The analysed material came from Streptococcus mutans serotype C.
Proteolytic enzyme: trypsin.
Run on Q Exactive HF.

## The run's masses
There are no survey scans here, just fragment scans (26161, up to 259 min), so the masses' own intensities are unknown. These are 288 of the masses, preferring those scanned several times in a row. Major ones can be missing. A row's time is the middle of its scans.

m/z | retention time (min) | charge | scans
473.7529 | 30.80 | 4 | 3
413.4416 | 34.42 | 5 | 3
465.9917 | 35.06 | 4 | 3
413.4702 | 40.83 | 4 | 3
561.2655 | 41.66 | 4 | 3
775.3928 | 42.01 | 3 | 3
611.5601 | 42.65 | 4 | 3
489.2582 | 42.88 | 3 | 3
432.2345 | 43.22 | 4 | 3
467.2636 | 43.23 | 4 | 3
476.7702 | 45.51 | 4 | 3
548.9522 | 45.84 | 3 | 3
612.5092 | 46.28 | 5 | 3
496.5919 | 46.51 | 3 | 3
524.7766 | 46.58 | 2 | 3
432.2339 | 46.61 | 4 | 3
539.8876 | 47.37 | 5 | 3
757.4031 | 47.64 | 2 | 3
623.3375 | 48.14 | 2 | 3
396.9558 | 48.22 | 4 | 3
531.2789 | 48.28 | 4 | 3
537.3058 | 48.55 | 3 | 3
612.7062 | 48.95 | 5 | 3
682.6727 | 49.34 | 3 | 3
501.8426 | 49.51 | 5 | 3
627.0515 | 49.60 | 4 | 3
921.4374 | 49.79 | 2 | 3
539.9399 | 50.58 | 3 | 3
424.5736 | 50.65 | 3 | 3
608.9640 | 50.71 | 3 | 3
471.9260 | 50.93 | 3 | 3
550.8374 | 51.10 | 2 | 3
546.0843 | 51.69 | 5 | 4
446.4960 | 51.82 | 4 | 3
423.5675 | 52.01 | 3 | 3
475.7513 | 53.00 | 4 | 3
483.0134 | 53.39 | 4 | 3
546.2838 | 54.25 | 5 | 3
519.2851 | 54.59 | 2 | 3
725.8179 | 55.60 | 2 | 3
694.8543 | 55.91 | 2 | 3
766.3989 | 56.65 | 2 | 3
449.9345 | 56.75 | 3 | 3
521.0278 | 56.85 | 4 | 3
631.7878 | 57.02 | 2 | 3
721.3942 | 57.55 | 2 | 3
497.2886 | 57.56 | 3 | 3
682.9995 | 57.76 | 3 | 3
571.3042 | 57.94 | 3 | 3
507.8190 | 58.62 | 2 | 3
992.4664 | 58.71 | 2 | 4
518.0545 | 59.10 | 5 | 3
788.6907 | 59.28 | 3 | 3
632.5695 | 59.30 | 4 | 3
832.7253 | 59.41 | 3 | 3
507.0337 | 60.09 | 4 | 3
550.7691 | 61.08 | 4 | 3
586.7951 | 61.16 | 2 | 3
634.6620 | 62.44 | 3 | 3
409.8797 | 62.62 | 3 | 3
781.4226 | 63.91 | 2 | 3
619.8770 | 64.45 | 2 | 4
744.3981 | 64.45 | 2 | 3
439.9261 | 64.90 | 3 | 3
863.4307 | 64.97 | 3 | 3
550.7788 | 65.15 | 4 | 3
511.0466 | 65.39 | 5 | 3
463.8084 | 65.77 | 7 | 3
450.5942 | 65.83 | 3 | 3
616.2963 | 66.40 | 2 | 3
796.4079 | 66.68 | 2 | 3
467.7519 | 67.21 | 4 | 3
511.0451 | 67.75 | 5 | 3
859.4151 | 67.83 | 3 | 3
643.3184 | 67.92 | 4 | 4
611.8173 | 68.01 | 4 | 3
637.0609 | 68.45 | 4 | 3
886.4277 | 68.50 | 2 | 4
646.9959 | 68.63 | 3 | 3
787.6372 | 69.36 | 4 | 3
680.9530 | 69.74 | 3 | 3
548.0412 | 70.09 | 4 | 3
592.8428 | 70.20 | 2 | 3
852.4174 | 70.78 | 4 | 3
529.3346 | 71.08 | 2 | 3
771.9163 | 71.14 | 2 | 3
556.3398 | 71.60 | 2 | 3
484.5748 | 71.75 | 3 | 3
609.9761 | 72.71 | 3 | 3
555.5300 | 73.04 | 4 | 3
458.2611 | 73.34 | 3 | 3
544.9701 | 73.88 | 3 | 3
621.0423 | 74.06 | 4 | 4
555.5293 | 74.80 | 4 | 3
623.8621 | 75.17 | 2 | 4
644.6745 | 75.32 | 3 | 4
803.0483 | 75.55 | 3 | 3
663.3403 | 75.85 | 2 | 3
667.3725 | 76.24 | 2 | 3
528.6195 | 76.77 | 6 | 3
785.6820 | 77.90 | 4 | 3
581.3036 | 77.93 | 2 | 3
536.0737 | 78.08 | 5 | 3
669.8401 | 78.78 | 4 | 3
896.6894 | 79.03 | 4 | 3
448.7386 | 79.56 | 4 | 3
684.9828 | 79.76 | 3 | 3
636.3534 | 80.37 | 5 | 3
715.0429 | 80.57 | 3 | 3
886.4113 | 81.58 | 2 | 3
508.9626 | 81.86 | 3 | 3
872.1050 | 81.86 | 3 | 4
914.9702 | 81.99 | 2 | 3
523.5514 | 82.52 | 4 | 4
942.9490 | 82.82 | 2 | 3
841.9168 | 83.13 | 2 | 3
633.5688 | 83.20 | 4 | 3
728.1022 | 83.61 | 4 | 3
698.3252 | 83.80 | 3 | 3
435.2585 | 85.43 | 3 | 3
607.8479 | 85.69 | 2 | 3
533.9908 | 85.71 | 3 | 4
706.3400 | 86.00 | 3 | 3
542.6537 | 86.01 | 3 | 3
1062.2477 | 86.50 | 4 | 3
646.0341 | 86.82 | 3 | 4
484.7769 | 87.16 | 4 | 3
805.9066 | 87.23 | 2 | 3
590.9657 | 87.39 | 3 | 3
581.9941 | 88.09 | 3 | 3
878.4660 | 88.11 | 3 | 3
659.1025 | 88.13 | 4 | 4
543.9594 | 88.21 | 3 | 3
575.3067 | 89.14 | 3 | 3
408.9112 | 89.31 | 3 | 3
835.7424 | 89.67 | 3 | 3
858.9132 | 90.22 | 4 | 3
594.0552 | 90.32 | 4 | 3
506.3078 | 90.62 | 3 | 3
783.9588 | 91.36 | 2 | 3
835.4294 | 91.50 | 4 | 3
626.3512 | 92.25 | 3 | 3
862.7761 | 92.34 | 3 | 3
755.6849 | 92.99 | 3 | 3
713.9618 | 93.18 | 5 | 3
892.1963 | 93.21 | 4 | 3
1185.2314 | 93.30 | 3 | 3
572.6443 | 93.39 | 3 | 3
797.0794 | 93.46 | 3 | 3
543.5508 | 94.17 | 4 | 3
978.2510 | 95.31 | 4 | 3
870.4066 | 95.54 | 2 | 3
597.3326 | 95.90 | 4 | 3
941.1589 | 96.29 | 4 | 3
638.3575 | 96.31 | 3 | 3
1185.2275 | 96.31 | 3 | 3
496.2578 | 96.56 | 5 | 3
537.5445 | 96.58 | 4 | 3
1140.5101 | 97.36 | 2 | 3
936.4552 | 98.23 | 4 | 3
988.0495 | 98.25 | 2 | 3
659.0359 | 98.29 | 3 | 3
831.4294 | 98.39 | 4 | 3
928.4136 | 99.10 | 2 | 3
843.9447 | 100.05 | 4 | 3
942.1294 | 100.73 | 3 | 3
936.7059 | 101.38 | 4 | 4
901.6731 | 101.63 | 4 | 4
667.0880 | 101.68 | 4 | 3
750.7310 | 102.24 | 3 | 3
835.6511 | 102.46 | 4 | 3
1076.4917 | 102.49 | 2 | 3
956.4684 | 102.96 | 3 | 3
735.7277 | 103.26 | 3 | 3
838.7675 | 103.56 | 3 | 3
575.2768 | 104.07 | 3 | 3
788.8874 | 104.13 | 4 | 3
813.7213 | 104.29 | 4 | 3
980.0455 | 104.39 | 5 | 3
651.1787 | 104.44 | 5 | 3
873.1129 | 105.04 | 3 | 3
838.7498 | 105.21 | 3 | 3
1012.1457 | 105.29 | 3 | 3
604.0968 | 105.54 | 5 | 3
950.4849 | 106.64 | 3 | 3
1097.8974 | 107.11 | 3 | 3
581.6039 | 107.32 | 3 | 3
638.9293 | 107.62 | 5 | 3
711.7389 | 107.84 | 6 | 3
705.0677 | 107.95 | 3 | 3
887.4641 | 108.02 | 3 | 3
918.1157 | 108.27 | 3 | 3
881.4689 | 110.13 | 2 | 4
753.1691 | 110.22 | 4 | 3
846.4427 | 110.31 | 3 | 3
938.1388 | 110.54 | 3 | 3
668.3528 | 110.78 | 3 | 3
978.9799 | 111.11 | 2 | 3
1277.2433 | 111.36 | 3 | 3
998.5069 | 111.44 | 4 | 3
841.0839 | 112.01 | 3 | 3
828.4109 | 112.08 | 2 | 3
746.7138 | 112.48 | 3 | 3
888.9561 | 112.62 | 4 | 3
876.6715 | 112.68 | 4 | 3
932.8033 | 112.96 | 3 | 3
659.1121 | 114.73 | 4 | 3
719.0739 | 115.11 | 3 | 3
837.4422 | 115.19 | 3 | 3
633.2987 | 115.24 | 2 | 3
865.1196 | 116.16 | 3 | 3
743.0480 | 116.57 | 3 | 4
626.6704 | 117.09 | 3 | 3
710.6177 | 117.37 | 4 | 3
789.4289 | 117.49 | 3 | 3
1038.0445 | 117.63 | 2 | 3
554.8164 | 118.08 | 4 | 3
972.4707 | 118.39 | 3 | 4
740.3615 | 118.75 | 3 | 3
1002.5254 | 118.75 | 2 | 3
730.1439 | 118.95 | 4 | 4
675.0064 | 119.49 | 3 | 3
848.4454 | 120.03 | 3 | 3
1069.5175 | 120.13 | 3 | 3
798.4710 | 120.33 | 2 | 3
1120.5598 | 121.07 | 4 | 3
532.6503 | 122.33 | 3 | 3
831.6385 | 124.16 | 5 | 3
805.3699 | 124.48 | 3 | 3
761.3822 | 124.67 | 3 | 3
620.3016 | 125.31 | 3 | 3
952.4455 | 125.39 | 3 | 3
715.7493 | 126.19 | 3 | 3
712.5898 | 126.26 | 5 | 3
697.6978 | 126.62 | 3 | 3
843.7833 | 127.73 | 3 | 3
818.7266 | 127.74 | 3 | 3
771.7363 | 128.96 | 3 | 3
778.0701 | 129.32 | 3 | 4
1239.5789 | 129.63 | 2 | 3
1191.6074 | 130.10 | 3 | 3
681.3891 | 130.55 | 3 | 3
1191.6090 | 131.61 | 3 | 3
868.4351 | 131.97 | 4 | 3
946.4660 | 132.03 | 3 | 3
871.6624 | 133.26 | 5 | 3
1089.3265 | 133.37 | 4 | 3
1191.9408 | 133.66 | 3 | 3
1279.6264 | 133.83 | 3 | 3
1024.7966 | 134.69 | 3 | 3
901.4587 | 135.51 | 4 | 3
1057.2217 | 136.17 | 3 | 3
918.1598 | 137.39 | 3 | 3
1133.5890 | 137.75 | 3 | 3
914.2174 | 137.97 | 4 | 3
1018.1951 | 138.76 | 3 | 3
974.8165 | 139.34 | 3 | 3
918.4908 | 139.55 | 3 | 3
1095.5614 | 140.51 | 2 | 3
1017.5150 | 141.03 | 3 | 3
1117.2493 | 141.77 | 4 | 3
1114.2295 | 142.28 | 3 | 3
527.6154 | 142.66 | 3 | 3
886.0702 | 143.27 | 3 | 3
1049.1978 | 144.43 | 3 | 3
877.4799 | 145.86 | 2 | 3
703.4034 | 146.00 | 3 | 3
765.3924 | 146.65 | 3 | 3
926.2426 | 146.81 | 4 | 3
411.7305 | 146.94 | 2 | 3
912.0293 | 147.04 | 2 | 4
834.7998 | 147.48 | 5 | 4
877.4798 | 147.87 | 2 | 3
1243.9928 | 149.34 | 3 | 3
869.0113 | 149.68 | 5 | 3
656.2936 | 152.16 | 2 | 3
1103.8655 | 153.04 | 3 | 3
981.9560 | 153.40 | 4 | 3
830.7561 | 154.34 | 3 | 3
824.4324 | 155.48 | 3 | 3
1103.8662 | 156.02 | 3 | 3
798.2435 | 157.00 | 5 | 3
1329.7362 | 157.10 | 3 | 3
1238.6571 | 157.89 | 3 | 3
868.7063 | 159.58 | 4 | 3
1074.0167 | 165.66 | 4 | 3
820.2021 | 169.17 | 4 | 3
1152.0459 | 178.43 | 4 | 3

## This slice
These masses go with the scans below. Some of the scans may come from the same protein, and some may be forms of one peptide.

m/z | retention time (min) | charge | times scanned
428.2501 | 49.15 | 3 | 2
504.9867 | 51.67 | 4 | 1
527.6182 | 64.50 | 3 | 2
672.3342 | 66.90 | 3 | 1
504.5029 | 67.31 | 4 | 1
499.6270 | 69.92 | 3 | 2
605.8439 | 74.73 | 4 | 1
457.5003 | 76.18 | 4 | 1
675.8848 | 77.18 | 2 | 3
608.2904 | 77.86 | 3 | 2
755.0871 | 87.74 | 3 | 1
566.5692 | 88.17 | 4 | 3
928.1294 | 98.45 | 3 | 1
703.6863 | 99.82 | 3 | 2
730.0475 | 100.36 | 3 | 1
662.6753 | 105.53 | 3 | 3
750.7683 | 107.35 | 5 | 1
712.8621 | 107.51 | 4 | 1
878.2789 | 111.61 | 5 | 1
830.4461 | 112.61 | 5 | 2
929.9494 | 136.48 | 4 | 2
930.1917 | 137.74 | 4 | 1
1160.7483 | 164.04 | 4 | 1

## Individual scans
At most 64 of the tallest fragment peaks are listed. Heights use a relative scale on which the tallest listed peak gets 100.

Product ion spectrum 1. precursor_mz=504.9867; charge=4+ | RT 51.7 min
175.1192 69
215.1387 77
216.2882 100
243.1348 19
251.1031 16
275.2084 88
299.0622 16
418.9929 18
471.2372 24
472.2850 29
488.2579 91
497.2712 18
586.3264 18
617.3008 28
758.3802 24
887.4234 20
Likeliest peptide: LEQEAHSVLDDYENQAR
Estimated probability: 90%
Protein: Universal stress protein (IGS65_009305, A0AAX1K329)
Interpreted peaks: 175.12 y1 | 488.26 y4 | 617.30 y5 | 243.13 b2 | 471.24 y4-NH3 | 215.14 a2

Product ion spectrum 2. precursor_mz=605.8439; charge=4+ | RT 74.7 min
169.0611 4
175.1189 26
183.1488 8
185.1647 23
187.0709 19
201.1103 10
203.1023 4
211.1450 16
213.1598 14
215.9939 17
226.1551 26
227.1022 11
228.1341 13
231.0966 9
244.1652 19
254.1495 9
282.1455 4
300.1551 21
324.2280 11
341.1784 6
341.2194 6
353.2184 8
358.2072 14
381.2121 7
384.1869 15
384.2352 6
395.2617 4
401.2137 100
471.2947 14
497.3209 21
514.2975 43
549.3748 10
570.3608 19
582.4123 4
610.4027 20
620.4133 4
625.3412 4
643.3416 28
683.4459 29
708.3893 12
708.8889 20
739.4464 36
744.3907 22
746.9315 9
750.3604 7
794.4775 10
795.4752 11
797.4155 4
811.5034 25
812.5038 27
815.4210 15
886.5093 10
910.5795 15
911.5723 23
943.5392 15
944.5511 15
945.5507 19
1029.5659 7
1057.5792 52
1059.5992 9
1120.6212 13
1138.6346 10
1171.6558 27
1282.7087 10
Likeliest peptide: VRQIIEFGNPKPLLATEIPER
Estimated probability: 90%
Protein: Universal stress protein (IGS65_009305, A0AAX1K329)
Interpreted peaks: 175.12 y1 | 401.21 y3 | 201.11 y3++ | 514.30 y4 | 643.34 y5 | 744.39 y6 | 815.42 y7 | 1138.63 y10 | 384.24 b3 | 497.32 b4 | 610.40 b5 | 739.45 b6 | 886.51 b7 | 943.54 b8 | 1057.58 b9 | 1282.71 b11 | 746.93 b13++ | 384.19 y3-NH3 | 797.42 y7-H2O | 1120.62 y10-H2O | 794.48 b14-H2O++ | 582.41 a5 | 183.15 internal PL-CO | 203.10 internal TE-CO | 211.15 internal PL | 226.16 internal PK | 227.10 internal PE | 231.10 internal TE | 324.23 internal PLL | 395.26 internal PLLA | 549.37 internal PKPLL | 620.41 internal PKPLLA | 944.55 b8 isotope

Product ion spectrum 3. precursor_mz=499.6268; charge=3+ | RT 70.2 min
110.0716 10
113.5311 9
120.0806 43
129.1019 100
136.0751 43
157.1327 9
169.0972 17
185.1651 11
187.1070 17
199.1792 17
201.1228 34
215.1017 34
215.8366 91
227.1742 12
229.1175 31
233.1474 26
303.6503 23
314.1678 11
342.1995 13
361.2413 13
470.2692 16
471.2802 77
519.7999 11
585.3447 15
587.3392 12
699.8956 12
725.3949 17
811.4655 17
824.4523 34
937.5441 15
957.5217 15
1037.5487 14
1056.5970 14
Likeliest peptide: VDLLVVRDPEKTL
Estimated probability: 99%
Protein: Universal stress protein (IGS65_009305, A0AAX1K329)
Interpreted peaks: 233.15 y2 | 361.24 y3 | 587.34 y5 | 957.52 y8 | 1056.60 y9 | 585.34 y10++ | 215.10 b2 | 470.27 y8-H2O++ | 519.80 y9-H2O++ | 187.11 a2 | 342.20 internal DLL

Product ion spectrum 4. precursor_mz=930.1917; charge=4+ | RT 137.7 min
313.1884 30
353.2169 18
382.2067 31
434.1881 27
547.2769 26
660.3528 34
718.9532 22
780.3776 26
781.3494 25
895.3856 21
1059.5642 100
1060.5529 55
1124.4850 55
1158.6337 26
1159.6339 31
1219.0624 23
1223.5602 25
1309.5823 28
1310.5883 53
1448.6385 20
Likeliest peptide: ALQSVATFDAYIYEKLEQEAHSVLDDYEN(deam)QAR
Estimated probability: 35%
Could also be: ALQSVATFDAYIYEKLEQEAHSVLDDYENQ(deam)AR (confidence 20%)
The fragments leave the site open.
Protein: Universal stress protein (IGS65_009305, A0AAX1K329), if the peptide is right
Interpreted peaks for the leading candidate: 781.35 y6 | 1124.49 y9 | 1223.56 y10 | 1310.59 y11 | 313.19 b3 | 382.21 b4-H2O

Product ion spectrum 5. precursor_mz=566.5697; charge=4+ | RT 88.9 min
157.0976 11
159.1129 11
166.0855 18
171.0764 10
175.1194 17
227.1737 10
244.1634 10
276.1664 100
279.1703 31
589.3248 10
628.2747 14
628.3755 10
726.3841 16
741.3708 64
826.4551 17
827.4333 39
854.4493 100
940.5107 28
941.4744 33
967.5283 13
Likeliest peptide: GVSVALRNDANLLLTHVVDTR
Estimated probability: 90%
Protein: Universal stress protein (IGS65_009305, A0AAX1K329)
Interpreted peaks: 175.12 y1 | 276.17 y2 | 589.32 y5 | 726.38 y6 | 827.43 y7 | 940.51 y8 | 157.10 b2

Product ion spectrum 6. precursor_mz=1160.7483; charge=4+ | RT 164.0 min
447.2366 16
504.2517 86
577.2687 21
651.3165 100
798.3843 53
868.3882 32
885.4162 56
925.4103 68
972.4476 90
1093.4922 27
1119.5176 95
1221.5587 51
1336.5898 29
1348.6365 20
Likeliest peptide: no confident match

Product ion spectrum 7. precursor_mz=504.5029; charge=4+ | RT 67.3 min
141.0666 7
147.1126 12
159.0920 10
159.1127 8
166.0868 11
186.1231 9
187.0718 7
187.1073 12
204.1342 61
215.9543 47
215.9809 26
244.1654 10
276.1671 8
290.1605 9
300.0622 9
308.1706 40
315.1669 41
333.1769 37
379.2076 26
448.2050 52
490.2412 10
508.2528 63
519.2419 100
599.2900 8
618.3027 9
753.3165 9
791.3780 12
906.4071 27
Likeliest peptide: GLHAEPWDKYISVADEGK
Estimated probability: 99%
Protein: dTDP-4-keto-L-rhamnose reductase (rmlC, P95779)
Interpreted peaks: 147.11 y1 | 204.13 y2 | 333.18 y3 | 448.21 y4 | 519.24 y5 | 618.30 y6 | 308.17 b3 | 379.21 b4 | 508.25 b5 | 791.38 b7 | 906.41 b8 | 599.29 b10++ | 186.12 y2-H2O | 187.11 y2-NH3 | 315.17 y3-H2O | 290.16 b3-H2O | 490.24 b5-H2O | 187.07 internal AD | 159.09 imm(W)

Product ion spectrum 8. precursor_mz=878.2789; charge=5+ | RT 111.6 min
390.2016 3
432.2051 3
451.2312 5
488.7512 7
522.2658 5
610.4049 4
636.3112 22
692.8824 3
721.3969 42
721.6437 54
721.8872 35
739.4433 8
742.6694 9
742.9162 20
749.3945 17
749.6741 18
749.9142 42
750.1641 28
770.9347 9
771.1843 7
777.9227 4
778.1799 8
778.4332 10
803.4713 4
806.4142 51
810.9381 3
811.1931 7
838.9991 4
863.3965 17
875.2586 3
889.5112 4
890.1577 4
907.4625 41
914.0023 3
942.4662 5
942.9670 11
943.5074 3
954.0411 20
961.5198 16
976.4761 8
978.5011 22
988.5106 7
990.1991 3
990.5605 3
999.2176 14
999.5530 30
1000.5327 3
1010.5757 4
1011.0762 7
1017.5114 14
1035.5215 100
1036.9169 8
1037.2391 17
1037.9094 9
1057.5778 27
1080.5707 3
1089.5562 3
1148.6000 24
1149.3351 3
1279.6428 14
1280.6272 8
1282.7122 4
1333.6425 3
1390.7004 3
Relative to scan 2, this peptide measures about 1967.01 Da heavier. The peaks in common include that scan's b5, b6, b9 and b11.
Likeliest peptide: VRQIIEFGNPKPLLATEIPEREHVDLIMLGATGLNAFER
Estimated probability: 99%
Protein: Universal stress protein (IGS65_009305, A0AAX1K329)
Interpreted peaks: 451.23 y3 | 522.27 y4 | 636.31 y5 | 749.39 y6 | 806.41 y7 | 907.46 y8 | 978.50 y9 | 1035.52 y10 | 1148.60 y11 | 1279.64 y12 | 610.40 b5 | 739.44 b6 | 1057.58 b9 | 1282.71 b11 | 803.47 b14++ | 839.00 b15++ | 889.51 b16++ | 954.04 b17++ | 1010.58 b18++ | 890.16 b23+++ | 961.52 b25+++ | 999.22 b26+++ | 1036.92 b27+++ | 1017.51 y10-H2O | 390.20 internal IEF | 999.55 b26+++ isotope | 1011.08 b18++ isotope

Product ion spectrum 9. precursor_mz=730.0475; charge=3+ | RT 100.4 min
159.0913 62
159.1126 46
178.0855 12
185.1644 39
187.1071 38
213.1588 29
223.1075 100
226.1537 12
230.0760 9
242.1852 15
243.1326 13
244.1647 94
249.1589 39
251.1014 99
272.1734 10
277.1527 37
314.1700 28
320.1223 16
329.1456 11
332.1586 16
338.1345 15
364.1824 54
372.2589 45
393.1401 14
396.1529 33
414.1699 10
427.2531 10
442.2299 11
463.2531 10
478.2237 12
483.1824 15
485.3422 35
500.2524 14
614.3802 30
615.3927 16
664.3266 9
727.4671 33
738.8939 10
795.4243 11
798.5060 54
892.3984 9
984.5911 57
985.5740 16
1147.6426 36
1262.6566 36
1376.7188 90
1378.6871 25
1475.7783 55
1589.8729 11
Likeliest peptide: VSYSYLVNDYWALELKPK
Estimated probability: 99%
Protein: dTDP-4-keto-L-rhamnose reductase (rmlC, P95779)
Interpreted peaks: 244.16 y2 | 372.26 y3 | 485.34 y4 | 614.38 y5 | 727.47 y6 | 798.51 y7 | 984.59 y8 | 1147.64 y9 | 1262.66 y10 | 1376.72 y11 | 1475.78 y12 | 187.11 b2 | 226.15 y2-H2O | 332.16 b3-H2O | 159.11 a2 | 185.16 internal LV-CO | 213.16 internal LV | 223.11 internal SY-CO | 230.08 internal ND | 242.19 internal LK | 243.13 internal LE | 249.16 internal YL-CO | 251.10 internal SY | 277.15 internal YL | 314.17 internal ALE | 320.12 internal SYS-H2O | 329.15 internal VND | 338.13 internal SYS | 364.18 internal SYL | 393.14 internal NDY | 427.25 internal ALEL | 442.23 internal LVND | 463.25 internal SYLV | 159.09 imm(W)

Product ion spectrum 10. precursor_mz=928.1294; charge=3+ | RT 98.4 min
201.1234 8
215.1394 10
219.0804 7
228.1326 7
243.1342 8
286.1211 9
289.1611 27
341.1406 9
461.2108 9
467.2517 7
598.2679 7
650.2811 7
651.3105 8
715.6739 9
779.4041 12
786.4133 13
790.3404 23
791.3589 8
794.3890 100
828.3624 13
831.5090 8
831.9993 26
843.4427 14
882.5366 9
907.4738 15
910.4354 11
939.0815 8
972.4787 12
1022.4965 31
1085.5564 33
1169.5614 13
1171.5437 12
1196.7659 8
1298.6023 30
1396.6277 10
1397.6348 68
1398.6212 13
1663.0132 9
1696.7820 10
Likeliest peptide: ELAAC(cam)KIDAIPGMIEFDIPVHGDNR as its M+1 isotope
Estimated probability: 99%
Protein: dTDP-4-keto-L-rhamnose reductase (rmlC, P95779)
Interpreted peaks: 289.16 y2 | 461.21 y4 | 598.27 y5 | 794.39 y7 | 907.47 y8 | 1022.50 y9 | 1169.56 y10 | 1298.60 y11 | 1696.78 y15 | 243.13 b2 | 786.41 b7 | 972.48 b9 | 1085.56 b10 | 215.14 a2 | 286.12 internal PGM

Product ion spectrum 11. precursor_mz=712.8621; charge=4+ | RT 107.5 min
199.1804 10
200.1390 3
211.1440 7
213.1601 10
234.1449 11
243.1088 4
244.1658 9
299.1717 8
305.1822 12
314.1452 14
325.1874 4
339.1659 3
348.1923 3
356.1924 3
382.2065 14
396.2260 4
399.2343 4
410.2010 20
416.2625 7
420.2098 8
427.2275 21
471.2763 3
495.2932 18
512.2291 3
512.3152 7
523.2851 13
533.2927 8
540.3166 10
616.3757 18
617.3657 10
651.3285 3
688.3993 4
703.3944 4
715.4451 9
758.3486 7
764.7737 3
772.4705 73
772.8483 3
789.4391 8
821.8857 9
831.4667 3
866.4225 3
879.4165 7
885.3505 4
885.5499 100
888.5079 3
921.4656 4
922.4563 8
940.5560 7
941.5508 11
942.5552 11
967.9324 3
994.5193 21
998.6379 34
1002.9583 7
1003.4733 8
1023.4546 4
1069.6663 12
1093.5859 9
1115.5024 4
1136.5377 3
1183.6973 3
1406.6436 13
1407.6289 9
Likeliest peptide: VLGSWVDLREGDSFGHVYQAVIDASK
Estimated probability: 90%
Protein: dTDP-4-keto-L-rhamnose reductase (rmlC, P95779)
Interpreted peaks: 234.14 y2 | 305.18 y3 | 420.21 y4 | 533.29 y5 | 703.39 y7 | 831.47 y8 | 994.52 y9 | 1093.59 y10 | 213.16 b2
Apparently also in the isolation window: SNDNHNIVELLVTAGIVNSK (3+), giving 617.37 y6 | 688.40 y7 | 1023.45 b9 | 1136.54 b10

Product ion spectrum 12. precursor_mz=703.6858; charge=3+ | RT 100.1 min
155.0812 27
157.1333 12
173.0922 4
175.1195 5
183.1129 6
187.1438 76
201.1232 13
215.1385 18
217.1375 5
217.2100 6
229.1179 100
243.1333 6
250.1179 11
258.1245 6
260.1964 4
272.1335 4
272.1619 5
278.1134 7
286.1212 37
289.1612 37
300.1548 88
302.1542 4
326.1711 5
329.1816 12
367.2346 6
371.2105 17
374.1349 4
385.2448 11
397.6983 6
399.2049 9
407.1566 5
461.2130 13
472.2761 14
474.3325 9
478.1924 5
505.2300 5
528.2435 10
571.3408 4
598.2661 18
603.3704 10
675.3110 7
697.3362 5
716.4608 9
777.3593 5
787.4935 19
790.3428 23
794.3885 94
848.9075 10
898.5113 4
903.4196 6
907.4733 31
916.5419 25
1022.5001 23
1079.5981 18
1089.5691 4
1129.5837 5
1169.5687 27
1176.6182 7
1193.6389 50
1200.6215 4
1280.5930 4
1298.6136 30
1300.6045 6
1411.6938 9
Likeliest peptide: IDAIPGMIEFDIPVHGDNR
Estimated probability: 99%
Protein: dTDP-4-keto-L-rhamnose reductase (rmlC, P95779)
Interpreted peaks: 175.12 y1 | 289.16 y2 | 461.21 y4 | 598.27 y5 | 697.34 y6 | 794.39 y7 | 397.70 y7++ | 907.47 y8 | 1022.50 y9 | 1169.57 y10 | 1298.61 y11 | 1411.69 y12 | 848.91 y15++ | 229.12 b2 | 300.15 b3 | 272.13 y2-NH3 | 777.36 y7-NH3 | 1280.59 y11-H2O | 201.12 a2 | 272.16 a3 | 155.08 internal PG | 243.13 internal IE | 286.12 internal PGM | 302.15 internal GMI | 326.17 internal DIP | 399.20 internal IPGM | 505.23 internal IEFD | 675.31 internal PGMIEF
Apparently also in the isolation window: TINYEAIETLLK (2+), giving 215.14 b2 | 260.20 y2 | 329.18 b3 | 603.37 y5 | 787.49 y7 | 1079.60 y9 | 1193.64 y10

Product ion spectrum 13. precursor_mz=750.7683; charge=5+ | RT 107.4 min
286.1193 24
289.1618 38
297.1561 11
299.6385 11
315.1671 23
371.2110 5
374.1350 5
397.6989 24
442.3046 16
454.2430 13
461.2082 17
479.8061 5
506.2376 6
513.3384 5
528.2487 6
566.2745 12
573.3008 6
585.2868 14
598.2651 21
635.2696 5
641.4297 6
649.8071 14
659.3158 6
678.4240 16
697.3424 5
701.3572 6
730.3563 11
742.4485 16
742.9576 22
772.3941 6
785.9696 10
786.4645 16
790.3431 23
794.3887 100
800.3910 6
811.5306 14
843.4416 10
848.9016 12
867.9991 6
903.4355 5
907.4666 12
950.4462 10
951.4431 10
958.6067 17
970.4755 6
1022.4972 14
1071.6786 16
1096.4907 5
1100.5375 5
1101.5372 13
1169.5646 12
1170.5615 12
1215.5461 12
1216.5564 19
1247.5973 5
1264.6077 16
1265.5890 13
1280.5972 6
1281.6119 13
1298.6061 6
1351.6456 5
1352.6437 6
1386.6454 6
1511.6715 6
Likeliest peptide: TEEQFFGKELAAC(cam)KIDAIPGMIEFDIPVHGDNR as its M+2 isotope
Estimated probability: 99%
Protein: dTDP-4-keto-L-rhamnose reductase (rmlC, P95779)
Interpreted peaks: 289.16 y2 | 461.21 y4 | 598.27 y5 | 299.64 y5++ | 697.34 y6 | 794.39 y7 | 397.70 y7++ | 907.47 y8 | 454.24 y8++ | 1022.50 y9 | 1169.56 y10 | 585.29 y10++ | 1298.61 y11 | 649.81 y11++ | 800.39 y14++ | 848.90 y15++ | 566.27 y15+++ | 970.48 y26+++ | 635.27 b5 | 1096.49 b9 | 1280.60 b11 | 1351.65 b12 | 1511.67 b13 | 1281.61 b23-NH3++ | 286.12 internal PGM | 297.16 internal GKE-H2O | 315.17 internal GKE | 506.24 internal PVHGD | 528.25 internal PGMIE | 1170.56 y10 isotope | 1352.64 b12 isotope

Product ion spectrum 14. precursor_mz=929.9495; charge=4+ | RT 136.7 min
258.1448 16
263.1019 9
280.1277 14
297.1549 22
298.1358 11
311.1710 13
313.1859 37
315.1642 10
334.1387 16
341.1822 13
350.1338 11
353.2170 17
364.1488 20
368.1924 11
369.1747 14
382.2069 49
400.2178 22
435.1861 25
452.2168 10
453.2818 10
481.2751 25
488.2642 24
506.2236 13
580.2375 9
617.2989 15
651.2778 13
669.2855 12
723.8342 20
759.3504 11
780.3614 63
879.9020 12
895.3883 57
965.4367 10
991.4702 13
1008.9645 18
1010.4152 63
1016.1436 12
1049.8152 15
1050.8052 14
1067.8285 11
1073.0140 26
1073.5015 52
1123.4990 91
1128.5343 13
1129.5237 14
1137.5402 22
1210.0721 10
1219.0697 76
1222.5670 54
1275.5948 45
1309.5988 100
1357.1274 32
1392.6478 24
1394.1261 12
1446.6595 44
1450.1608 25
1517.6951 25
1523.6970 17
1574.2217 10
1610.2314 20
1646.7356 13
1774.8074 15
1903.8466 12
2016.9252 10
Likeliest peptide: ALQSVATFDAYIYEKLEQEAHSVLDDYENQAR
Estimated probability: 99%
Protein: Universal stress protein (IGS65_009305, A0AAX1K329)
Interpreted peaks: 617.30 y5 | 780.36 y6 | 895.39 y7 | 1010.42 y8 | 1123.50 y9 | 1222.57 y10 | 1309.60 y11 | 1446.66 y12 | 723.83 y12++ | 1517.70 y13 | 759.35 y13++ | 1646.74 y14 | 1774.81 y15 | 1903.85 y16 | 2016.93 y17 | 1008.96 y17++ | 1073.01 y18++ | 1137.54 y19++ | 1219.07 y20++ | 1275.59 y21++ | 1357.13 y22++ | 1392.65 y23++ | 1450.16 y24++ | 1523.70 y25++ | 1016.14 y25+++ | 1574.22 y26++ | 1049.82 y26+++ | 1073.50 y27+++ | 313.19 b3 | 400.22 b4 | 1128.53 y19-H2O++ | 1210.07 y20-H2O++ | 382.21 b4-H2O | 481.28 b5-H2O | 258.14 internal EK | 263.10 internal FD | 297.15 internal QSV-H2O | 315.16 internal QSV | 334.14 internal FDA | 350.13 internal DAY | 364.15 internal TFD | 435.19 internal ATFD

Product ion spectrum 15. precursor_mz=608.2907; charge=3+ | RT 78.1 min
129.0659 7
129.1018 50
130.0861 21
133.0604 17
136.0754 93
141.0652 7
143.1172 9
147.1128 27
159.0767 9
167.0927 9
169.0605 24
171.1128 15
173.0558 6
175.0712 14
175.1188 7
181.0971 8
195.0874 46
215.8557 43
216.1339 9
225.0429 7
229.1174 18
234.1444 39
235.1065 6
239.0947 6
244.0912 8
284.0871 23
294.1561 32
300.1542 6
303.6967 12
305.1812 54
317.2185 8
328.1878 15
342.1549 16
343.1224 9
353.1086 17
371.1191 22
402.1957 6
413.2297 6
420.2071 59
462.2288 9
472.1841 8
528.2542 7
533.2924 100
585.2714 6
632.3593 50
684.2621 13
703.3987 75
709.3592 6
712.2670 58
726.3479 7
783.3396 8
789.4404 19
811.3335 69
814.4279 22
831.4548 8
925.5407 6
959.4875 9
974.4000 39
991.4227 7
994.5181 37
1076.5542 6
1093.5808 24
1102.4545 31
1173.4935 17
Compared with scan 11, the neutral mass is about 1025.57 Da lighter. Recurring here: that scan's y2, y3, y4, y5, y7, y8, y9 and y10.
Likeliest peptide: EGDSFGHVYQAVIDASK
Estimated probability: 99%
Protein: dTDP-4-keto-L-rhamnose reductase (rmlC, P95779)
Interpreted peaks: 147.11 y1 | 234.14 y2 | 305.18 y3 | 420.21 y4 | 533.29 y5 | 632.36 y6 | 703.40 y7 | 831.45 y8 | 994.52 y9 | 1093.58 y10 | 129.10 y1-H2O | 130.09 y1-NH3 | 216.13 y2-H2O | 402.20 y4-H2O | 814.43 y8-NH3 | 1076.55 y10-NH3 | 709.36 y13-NH3++ | 169.06 b2-H2O | 284.09 b3-H2O | 371.12 b4-H2O | 712.27 b7-H2O | 811.33 b8-H2O | 974.40 b9-H2O | 1102.45 b10-H2O | 1173.49 b11-H2O | 159.08 a2 | 143.12 internal AV-CO | 167.09 internal GH-CO | 171.11 internal AV | 173.06 internal GD | 195.09 internal GH | 229.12 internal ID | 235.11 internal SF | 294.16 internal GHV | 300.15 internal IDA | 328.19 internal VID | 342.15 internal FGH | 528.25 internal HVYQ | 136.08 imm(Y)

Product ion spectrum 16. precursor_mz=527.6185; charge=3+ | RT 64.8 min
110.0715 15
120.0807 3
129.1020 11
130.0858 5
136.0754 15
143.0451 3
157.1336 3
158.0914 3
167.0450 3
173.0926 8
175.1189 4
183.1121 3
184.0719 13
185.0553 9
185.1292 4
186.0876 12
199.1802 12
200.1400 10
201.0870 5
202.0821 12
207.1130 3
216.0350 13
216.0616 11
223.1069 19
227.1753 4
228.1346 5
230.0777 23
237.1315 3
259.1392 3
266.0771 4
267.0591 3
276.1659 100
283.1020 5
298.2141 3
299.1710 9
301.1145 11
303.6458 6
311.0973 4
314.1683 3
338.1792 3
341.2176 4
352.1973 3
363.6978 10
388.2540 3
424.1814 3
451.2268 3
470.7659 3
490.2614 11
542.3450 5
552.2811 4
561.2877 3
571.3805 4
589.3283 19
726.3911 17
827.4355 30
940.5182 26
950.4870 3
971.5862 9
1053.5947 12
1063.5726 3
Compared with scan 5, the neutral mass is about 682.42 Da lighter. Recurring here: that scan's y1, y2, y5, y6, y7 and y8.
Likeliest peptide: NDANLLLTHVVDTR
Estimated probability: 99%
Protein: Universal stress protein (IGS65_009305, A0AAX1K329)
Interpreted peaks: 175.12 y1 | 276.17 y2 | 490.26 y4 | 589.33 y5 | 726.39 y6 | 363.70 y6++ | 827.44 y7 | 940.52 y8 | 470.77 y8++ | 1053.59 y9 | 230.08 b2 | 301.11 b3 | 158.09 y1-NH3 | 259.14 y2-NH3 | 283.10 b3-H2O | 202.08 a2 | 186.09 internal AN | 199.18 internal LL-CO | 200.14 internal NL-CO | 227.18 internal LL | 228.13 internal NL | 299.17 internal ANL | 314.17 internal VVD | 338.18 internal THV | 341.22 internal NLL | 352.20 internal LTH | 451.23 internal HVVD | 110.07 imm(H)

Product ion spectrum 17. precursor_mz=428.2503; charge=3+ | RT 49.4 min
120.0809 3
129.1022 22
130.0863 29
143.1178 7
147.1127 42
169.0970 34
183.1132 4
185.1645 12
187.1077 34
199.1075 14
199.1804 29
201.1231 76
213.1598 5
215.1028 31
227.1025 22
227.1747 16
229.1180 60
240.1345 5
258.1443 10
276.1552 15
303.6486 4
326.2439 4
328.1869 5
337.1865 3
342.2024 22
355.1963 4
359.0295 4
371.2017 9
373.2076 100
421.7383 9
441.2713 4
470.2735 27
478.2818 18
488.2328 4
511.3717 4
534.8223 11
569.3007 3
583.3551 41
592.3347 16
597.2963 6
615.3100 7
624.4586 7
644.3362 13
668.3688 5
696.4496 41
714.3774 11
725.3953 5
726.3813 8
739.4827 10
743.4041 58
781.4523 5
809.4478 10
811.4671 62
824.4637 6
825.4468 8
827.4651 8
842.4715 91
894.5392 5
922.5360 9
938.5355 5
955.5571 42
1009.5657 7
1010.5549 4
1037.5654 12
Compared with scan 3, this peptide measures about 214.13 Da lighter. Shared peaks include that scan's b2. Moved by the same mass, divided by the ion's charge: scan 3's y3 to 147.11 (y1 here), y5 to 373.21 (y3 here), y8 to 743.40 (y6 here), y9 to 842.47 (y7 here), y10++ to 478.28 (y8++ here).
Likeliest peptide: VDLLVVRDPEK
Estimated probability: 99%
Protein: Universal stress protein (IGS65_009305, A0AAX1K329)
Interpreted peaks: 147.11 y1 | 276.16 y2 | 373.21 y3 | 187.11 y3++ | 488.23 y4 | 644.34 y5 | 743.40 y6 | 842.47 y7 | 421.74 y7++ | 955.56 y8 | 478.28 y8++ | 534.82 y9++ | 592.33 y10++ | 215.10 b2 | 328.19 b3 | 441.27 b4 | 129.10 y1-H2O | 130.09 y1-NH3 | 258.14 y2-H2O | 355.20 y3-H2O | 725.40 y6-H2O | 726.38 y6-NH3 | 824.46 y7-H2O | 825.45 y7-NH3 | 938.54 y8-NH3 | 185.16 internal LV-CO | 199.11 internal PE-CO | 199.18 internal LL-CO | 201.12 internal DL-CO | 213.16 internal LV | 227.10 internal PE | 227.17 internal LL | 229.12 internal DL | 326.24 internal LLV | 342.20 internal DLL | 371.20 internal VRD | 470.27 internal VVRD

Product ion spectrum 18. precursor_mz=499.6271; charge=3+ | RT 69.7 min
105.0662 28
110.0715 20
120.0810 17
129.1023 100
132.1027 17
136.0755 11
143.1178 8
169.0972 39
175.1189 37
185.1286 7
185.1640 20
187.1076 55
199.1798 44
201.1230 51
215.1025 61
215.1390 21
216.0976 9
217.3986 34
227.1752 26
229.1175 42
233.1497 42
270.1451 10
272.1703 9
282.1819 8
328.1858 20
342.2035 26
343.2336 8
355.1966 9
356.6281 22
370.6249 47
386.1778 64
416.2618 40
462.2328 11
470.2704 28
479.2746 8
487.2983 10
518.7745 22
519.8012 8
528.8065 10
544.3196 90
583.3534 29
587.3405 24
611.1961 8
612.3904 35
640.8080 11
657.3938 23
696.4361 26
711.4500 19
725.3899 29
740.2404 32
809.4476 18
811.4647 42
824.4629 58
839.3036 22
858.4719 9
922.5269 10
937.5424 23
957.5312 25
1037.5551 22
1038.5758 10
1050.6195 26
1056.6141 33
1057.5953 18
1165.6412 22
The same precursor as scan 3. Shared peaks include that scan's b2, y2, y5, y8 and y9.
Likeliest peptide: VDLLVVRDPEKTL
Estimated probability: 99%
Protein: Universal stress protein (IGS65_009305, A0AAX1K329)
Interpreted peaks: 132.10 y1 | 233.15 y2 | 587.34 y5 | 858.47 y7 | 957.53 y8 | 479.27 y8++ | 1056.61 y9 | 528.81 y9++ | 215.10 b2 | 328.19 b3 | 215.14 y2-H2O | 343.23 y3-H2O | 470.27 y8-H2O++ | 1038.58 y9-H2O | 519.80 y9-H2O++ | 187.11 a2 | 342.20 internal DLL | 355.20 internal PEK

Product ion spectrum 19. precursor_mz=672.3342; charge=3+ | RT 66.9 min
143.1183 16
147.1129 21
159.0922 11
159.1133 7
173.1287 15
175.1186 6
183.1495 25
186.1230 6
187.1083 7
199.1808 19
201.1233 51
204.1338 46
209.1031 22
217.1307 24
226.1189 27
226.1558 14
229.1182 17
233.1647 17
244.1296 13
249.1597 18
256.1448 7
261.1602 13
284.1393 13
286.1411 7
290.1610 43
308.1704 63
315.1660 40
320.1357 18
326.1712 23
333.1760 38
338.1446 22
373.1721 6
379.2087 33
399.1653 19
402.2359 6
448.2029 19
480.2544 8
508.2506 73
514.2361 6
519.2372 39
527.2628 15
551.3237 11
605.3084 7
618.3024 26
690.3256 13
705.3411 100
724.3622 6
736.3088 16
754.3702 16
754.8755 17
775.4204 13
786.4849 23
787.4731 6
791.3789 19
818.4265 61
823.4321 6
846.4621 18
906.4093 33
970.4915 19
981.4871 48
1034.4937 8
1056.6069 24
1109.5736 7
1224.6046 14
Same neutral mass as scan 7, in a different charge state and at about the same time. The peaks in common include scan 7's b7, b8, y1, y2, y3, y4, y5 and y6.
Likeliest peptide: GLHAEPWDKYISVADEGK
Estimated probability: 99%
Protein: dTDP-4-keto-L-rhamnose reductase (rmlC, P95779)
Interpreted peaks: 147.11 y1 | 204.13 y2 | 333.18 y3 | 448.20 y4 | 519.24 y5 | 618.30 y6 | 705.34 y7 | 818.43 y8 | 981.49 y9 | 1109.57 y10 | 1224.60 y11 | 754.37 y13++ | 308.17 b3 | 379.21 b4 | 508.25 b5 | 605.31 b6 | 791.38 b7 | 906.41 b8 | 1034.49 b9 | 186.12 y2-H2O | 187.11 y2-NH3 | 315.17 y3-H2O | 970.49 y17-H2O++ | 290.16 b3-H2O | 143.12 a2 | 480.25 a5 | 173.13 internal IS-CO | 201.12 internal IS | 209.10 internal HA | 244.13 internal DK | 256.14 internal PW-CO | 284.14 internal PW | 286.14 internal VAD | 320.14 internal HAE-H2O | 338.14 internal HAE | 373.17 internal SVAD | 399.17 internal PWD | 527.26 internal PWDK | 690.33 internal PWDKY | 159.09 imm(W) | 754.88 y13++ isotope

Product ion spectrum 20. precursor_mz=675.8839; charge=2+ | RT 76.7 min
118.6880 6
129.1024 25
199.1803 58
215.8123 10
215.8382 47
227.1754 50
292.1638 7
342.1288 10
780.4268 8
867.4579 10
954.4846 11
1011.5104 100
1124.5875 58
Likeliest peptide: LLIGSSSEYILR
Estimated probability: 90%
Protein: Universal stress protein (IGS65_009305, A0AAX1K329)
Interpreted peaks: 780.43 y6 | 867.46 y7 | 954.48 y8 | 1011.51 y9 | 1124.59 y10 | 227.18 b2 | 199.18 a2

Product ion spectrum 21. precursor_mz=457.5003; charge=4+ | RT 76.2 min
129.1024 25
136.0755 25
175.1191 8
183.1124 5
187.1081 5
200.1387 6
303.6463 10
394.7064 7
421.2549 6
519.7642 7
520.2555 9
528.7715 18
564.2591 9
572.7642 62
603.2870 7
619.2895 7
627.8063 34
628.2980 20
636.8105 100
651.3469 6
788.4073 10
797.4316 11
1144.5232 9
Likeliest peptide: NLDKIVQEVHTEVFR
Estimated probability: 90%
Protein: Fe-S-cluster oxidoreductase (SMU_688, Q8DV29)
Interpreted peaks: 175.12 y1 | 421.25 y3 | 651.35 y5 | 788.41 y6 | 394.71 y6++ | 200.14 a2

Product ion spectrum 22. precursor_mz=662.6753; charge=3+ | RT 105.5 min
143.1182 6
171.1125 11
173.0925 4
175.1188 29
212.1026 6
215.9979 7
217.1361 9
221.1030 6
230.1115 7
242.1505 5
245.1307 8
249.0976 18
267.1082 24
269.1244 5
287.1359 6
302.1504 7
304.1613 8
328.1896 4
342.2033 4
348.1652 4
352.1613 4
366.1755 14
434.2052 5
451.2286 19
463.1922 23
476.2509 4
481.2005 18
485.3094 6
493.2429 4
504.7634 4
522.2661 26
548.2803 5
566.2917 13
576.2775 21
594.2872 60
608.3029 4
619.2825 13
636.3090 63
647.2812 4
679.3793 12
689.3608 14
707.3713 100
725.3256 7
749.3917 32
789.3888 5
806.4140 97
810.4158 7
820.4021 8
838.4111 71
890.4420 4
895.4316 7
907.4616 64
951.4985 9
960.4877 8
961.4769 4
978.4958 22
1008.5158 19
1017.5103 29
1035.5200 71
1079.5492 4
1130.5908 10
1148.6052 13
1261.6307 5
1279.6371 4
Against scan 8, the neutral mass is about 2401.35 Da lighter. The peaks in common include that scan's y5, y6, y7, y8, y9, y10, y11 and y12.
Likeliest peptide: EHVDLIMLGATGLNAFER
Estimated probability: 99%
Protein: Universal stress protein (IGS65_009305, A0AAX1K329)
Interpreted peaks: 175.12 y1 | 304.16 y2 | 451.23 y3 | 522.27 y4 | 636.31 y5 | 749.39 y6 | 806.41 y7 | 907.46 y8 | 978.50 y9 | 1035.52 y10 | 1148.61 y11 | 1279.64 y12 | 267.11 b2 | 366.18 b3 | 481.20 b4 | 594.29 b5 | 707.37 b6 | 838.41 b7 | 951.50 b8 | 476.25 b8++ | 1008.52 b9 | 504.76 b9++ | 1079.55 b10 | 287.14 y2-NH3 | 434.21 y3-NH3 | 619.28 y5-NH3 | 789.39 y7-NH3 | 890.44 y8-NH3 | 960.49 y9-H2O | 961.48 y9-NH3 | 1017.51 y10-H2O | 1130.59 y11-H2O | 566.29 y11-NH3++ | 1261.63 y12-H2O | 249.10 b2-H2O | 348.17 b3-H2O | 463.19 b4-H2O | 576.28 b5-H2O | 689.36 b6-H2O | 820.40 b7-H2O | 679.38 a6 | 810.42 a7 | 143.12 internal LG-CO | 171.11 internal LG | 173.09 internal AT | 212.10 internal GAT-H2O | 217.14 internal IM-CO | 230.11 internal GAT | 242.15 internal LGA | 245.13 internal IM | 302.15 internal MLG | 342.20 internal DLI | 352.16 internal HVD

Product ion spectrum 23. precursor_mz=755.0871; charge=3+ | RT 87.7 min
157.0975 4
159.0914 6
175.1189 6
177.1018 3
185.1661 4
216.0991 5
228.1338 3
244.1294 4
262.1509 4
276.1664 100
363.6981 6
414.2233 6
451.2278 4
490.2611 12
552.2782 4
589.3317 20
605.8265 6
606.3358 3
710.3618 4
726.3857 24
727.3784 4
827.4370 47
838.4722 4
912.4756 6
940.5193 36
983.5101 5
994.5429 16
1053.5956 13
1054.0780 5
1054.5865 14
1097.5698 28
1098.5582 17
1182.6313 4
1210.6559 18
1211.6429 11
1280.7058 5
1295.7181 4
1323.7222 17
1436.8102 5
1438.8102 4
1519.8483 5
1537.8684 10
Same neutral mass as scan 5, at another charge. The peaks in common include that scan's b2, y1, y2, y5, y6, y7 and y8.
Likeliest peptide: GVSVALRNDANLLLTHVVDTR
Estimated probability: 99%
Protein: Universal stress protein (IGS65_009305, A0AAX1K329)
Interpreted peaks: 175.12 y1 | 276.17 y2 | 490.26 y4 | 589.33 y5 | 726.39 y6 | 363.70 y6++ | 827.44 y7 | 414.22 y7++ | 940.52 y8 | 1053.60 y9 | 1054.08 y19++ | 157.10 b2 | 244.13 b3 | 912.48 b9 | 983.51 b10 | 1097.57 b11 | 1210.66 b12 | 605.83 b12++ | 1323.72 b13 | 1436.81 b14 | 1537.87 b15 | 994.54 b19++ | 1519.85 b15-H2O | 228.13 internal NL | 451.23 internal HVVD

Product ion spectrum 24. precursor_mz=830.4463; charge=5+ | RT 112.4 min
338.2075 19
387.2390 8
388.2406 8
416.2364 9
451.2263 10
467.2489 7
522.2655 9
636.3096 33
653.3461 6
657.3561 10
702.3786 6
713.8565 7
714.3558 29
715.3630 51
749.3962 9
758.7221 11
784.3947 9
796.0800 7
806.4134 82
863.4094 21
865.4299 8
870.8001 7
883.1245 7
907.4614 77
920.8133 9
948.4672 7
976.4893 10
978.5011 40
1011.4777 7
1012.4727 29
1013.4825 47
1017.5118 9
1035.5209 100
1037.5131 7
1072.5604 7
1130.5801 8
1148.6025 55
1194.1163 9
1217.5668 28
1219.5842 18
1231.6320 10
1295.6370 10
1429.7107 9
Relative to scan 8, this peptide measures about 239.16 Da lighter. Shared peaks include scan 8's y4, y5, y6, y7, y8, y9, y10 and y11.
Likeliest peptide: QIIEFGNPKPLLATEIPEREHVDLIM(ox)LGATGLNAFER
Estimated probability: 90%
Protein: Universal stress protein (IGS65_009305, A0AAX1K329)
Interpreted peaks: 451.23 y3 | 522.27 y4 | 636.31 y5 | 749.40 y6 | 806.41 y7 | 907.46 y8 | 978.50 y9 | 1035.52 y10 | 1148.60 y11 | 1295.64 y12 | 1017.51 y10-H2O | 1231.63 y12-CH4SO | 338.21 b3-NH3 | 467.25 b4-NH3 | 784.39 b7-H2O

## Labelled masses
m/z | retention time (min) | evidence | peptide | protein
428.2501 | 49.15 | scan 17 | VDLLVVRDPEK | Universal stress protein (A0AAX1K329)
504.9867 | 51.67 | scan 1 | LEQEAHSVLDDYENQAR | Universal stress protein (A0AAX1K329)
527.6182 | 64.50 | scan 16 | NDANLLLTHVVDTR | Universal stress protein (A0AAX1K329)
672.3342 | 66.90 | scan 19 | GLHAEPWDKYISVADEGK | rmlC
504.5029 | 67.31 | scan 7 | GLHAEPWDKYISVADEGK | rmlC
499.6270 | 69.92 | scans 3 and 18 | VDLLVVRDPEKTL | Universal stress protein (A0AAX1K329)
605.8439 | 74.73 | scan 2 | VRQIIEFGNPKPLLATEIPER | Universal stress protein (A0AAX1K329)
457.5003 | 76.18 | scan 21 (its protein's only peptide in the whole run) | NLDKIVQEVHTEVFR | Fe-S-cluster oxidoreductase (Q8DV29) (rests on one peptide)
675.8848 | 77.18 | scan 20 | LLIGSSSEYILR | Universal stress protein (A0AAX1K329)
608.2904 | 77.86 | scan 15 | EGDSFGHVYQAVIDASK | rmlC
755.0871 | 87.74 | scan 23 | GVSVALRNDANLLLTHVVDTR | Universal stress protein (A0AAX1K329)
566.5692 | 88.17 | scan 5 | GVSVALRNDANLLLTHVVDTR | Universal stress protein (A0AAX1K329)
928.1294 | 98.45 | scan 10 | ELAAC(cam)KIDAIPGMIEFDIPVHGDNR as its M+1 isotope | rmlC
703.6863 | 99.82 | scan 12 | IDAIPGMIEFDIPVHGDNR | rmlC
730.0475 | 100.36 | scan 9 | VSYSYLVNDYWALELKPK | rmlC
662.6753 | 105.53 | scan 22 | EHVDLIMLGATGLNAFER | Universal stress protein (A0AAX1K329)
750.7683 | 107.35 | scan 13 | TEEQFFGKELAAC(cam)KIDAIPGMIEFDIPVHGDNR as its M+2 isotope | rmlC
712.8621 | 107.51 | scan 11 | VLGSWVDLREGDSFGHVYQAVIDASK | rmlC
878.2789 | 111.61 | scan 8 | VRQIIEFGNPKPLLATEIPEREHVDLIMLGATGLNAFER | Universal stress protein (A0AAX1K329)
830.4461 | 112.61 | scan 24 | QIIEFGNPKPLLATEIPEREHVDLIM(ox)LGATGLNAFER | Universal stress protein (A0AAX1K329)
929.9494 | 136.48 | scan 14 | ALQSVATFDAYIYEKLEQEAHSVLDDYENQAR | Universal stress protein (A0AAX1K329)
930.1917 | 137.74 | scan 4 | ALQSVATFDAYIYEKLEQEAHSVLDDYEN(deam)QAR (only a guess) | Universal stress protein (A0AAX1K329), if the peptide is right
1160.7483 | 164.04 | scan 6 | no label | -

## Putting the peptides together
- Scans 1, 2, 3, 5, 8, 14, 16, 17, 18, 20, 22, 23 and 24: 11 peptides of Universal stress protein (IGS65_009305, A0AAX1K329). These scans cover residues 24-76, 83-133 and 137-149 of its 149 residues. Scan 4 may belong here too.
- Scans 7, 9, 10, 11, 12, 13, 15 and 19: 7 peptides of dTDP-4-keto-L-rhamnose reductase (rmlC, P95779). These scans cover residues 2-34, 75-118 and 137-154 of its 198 residues.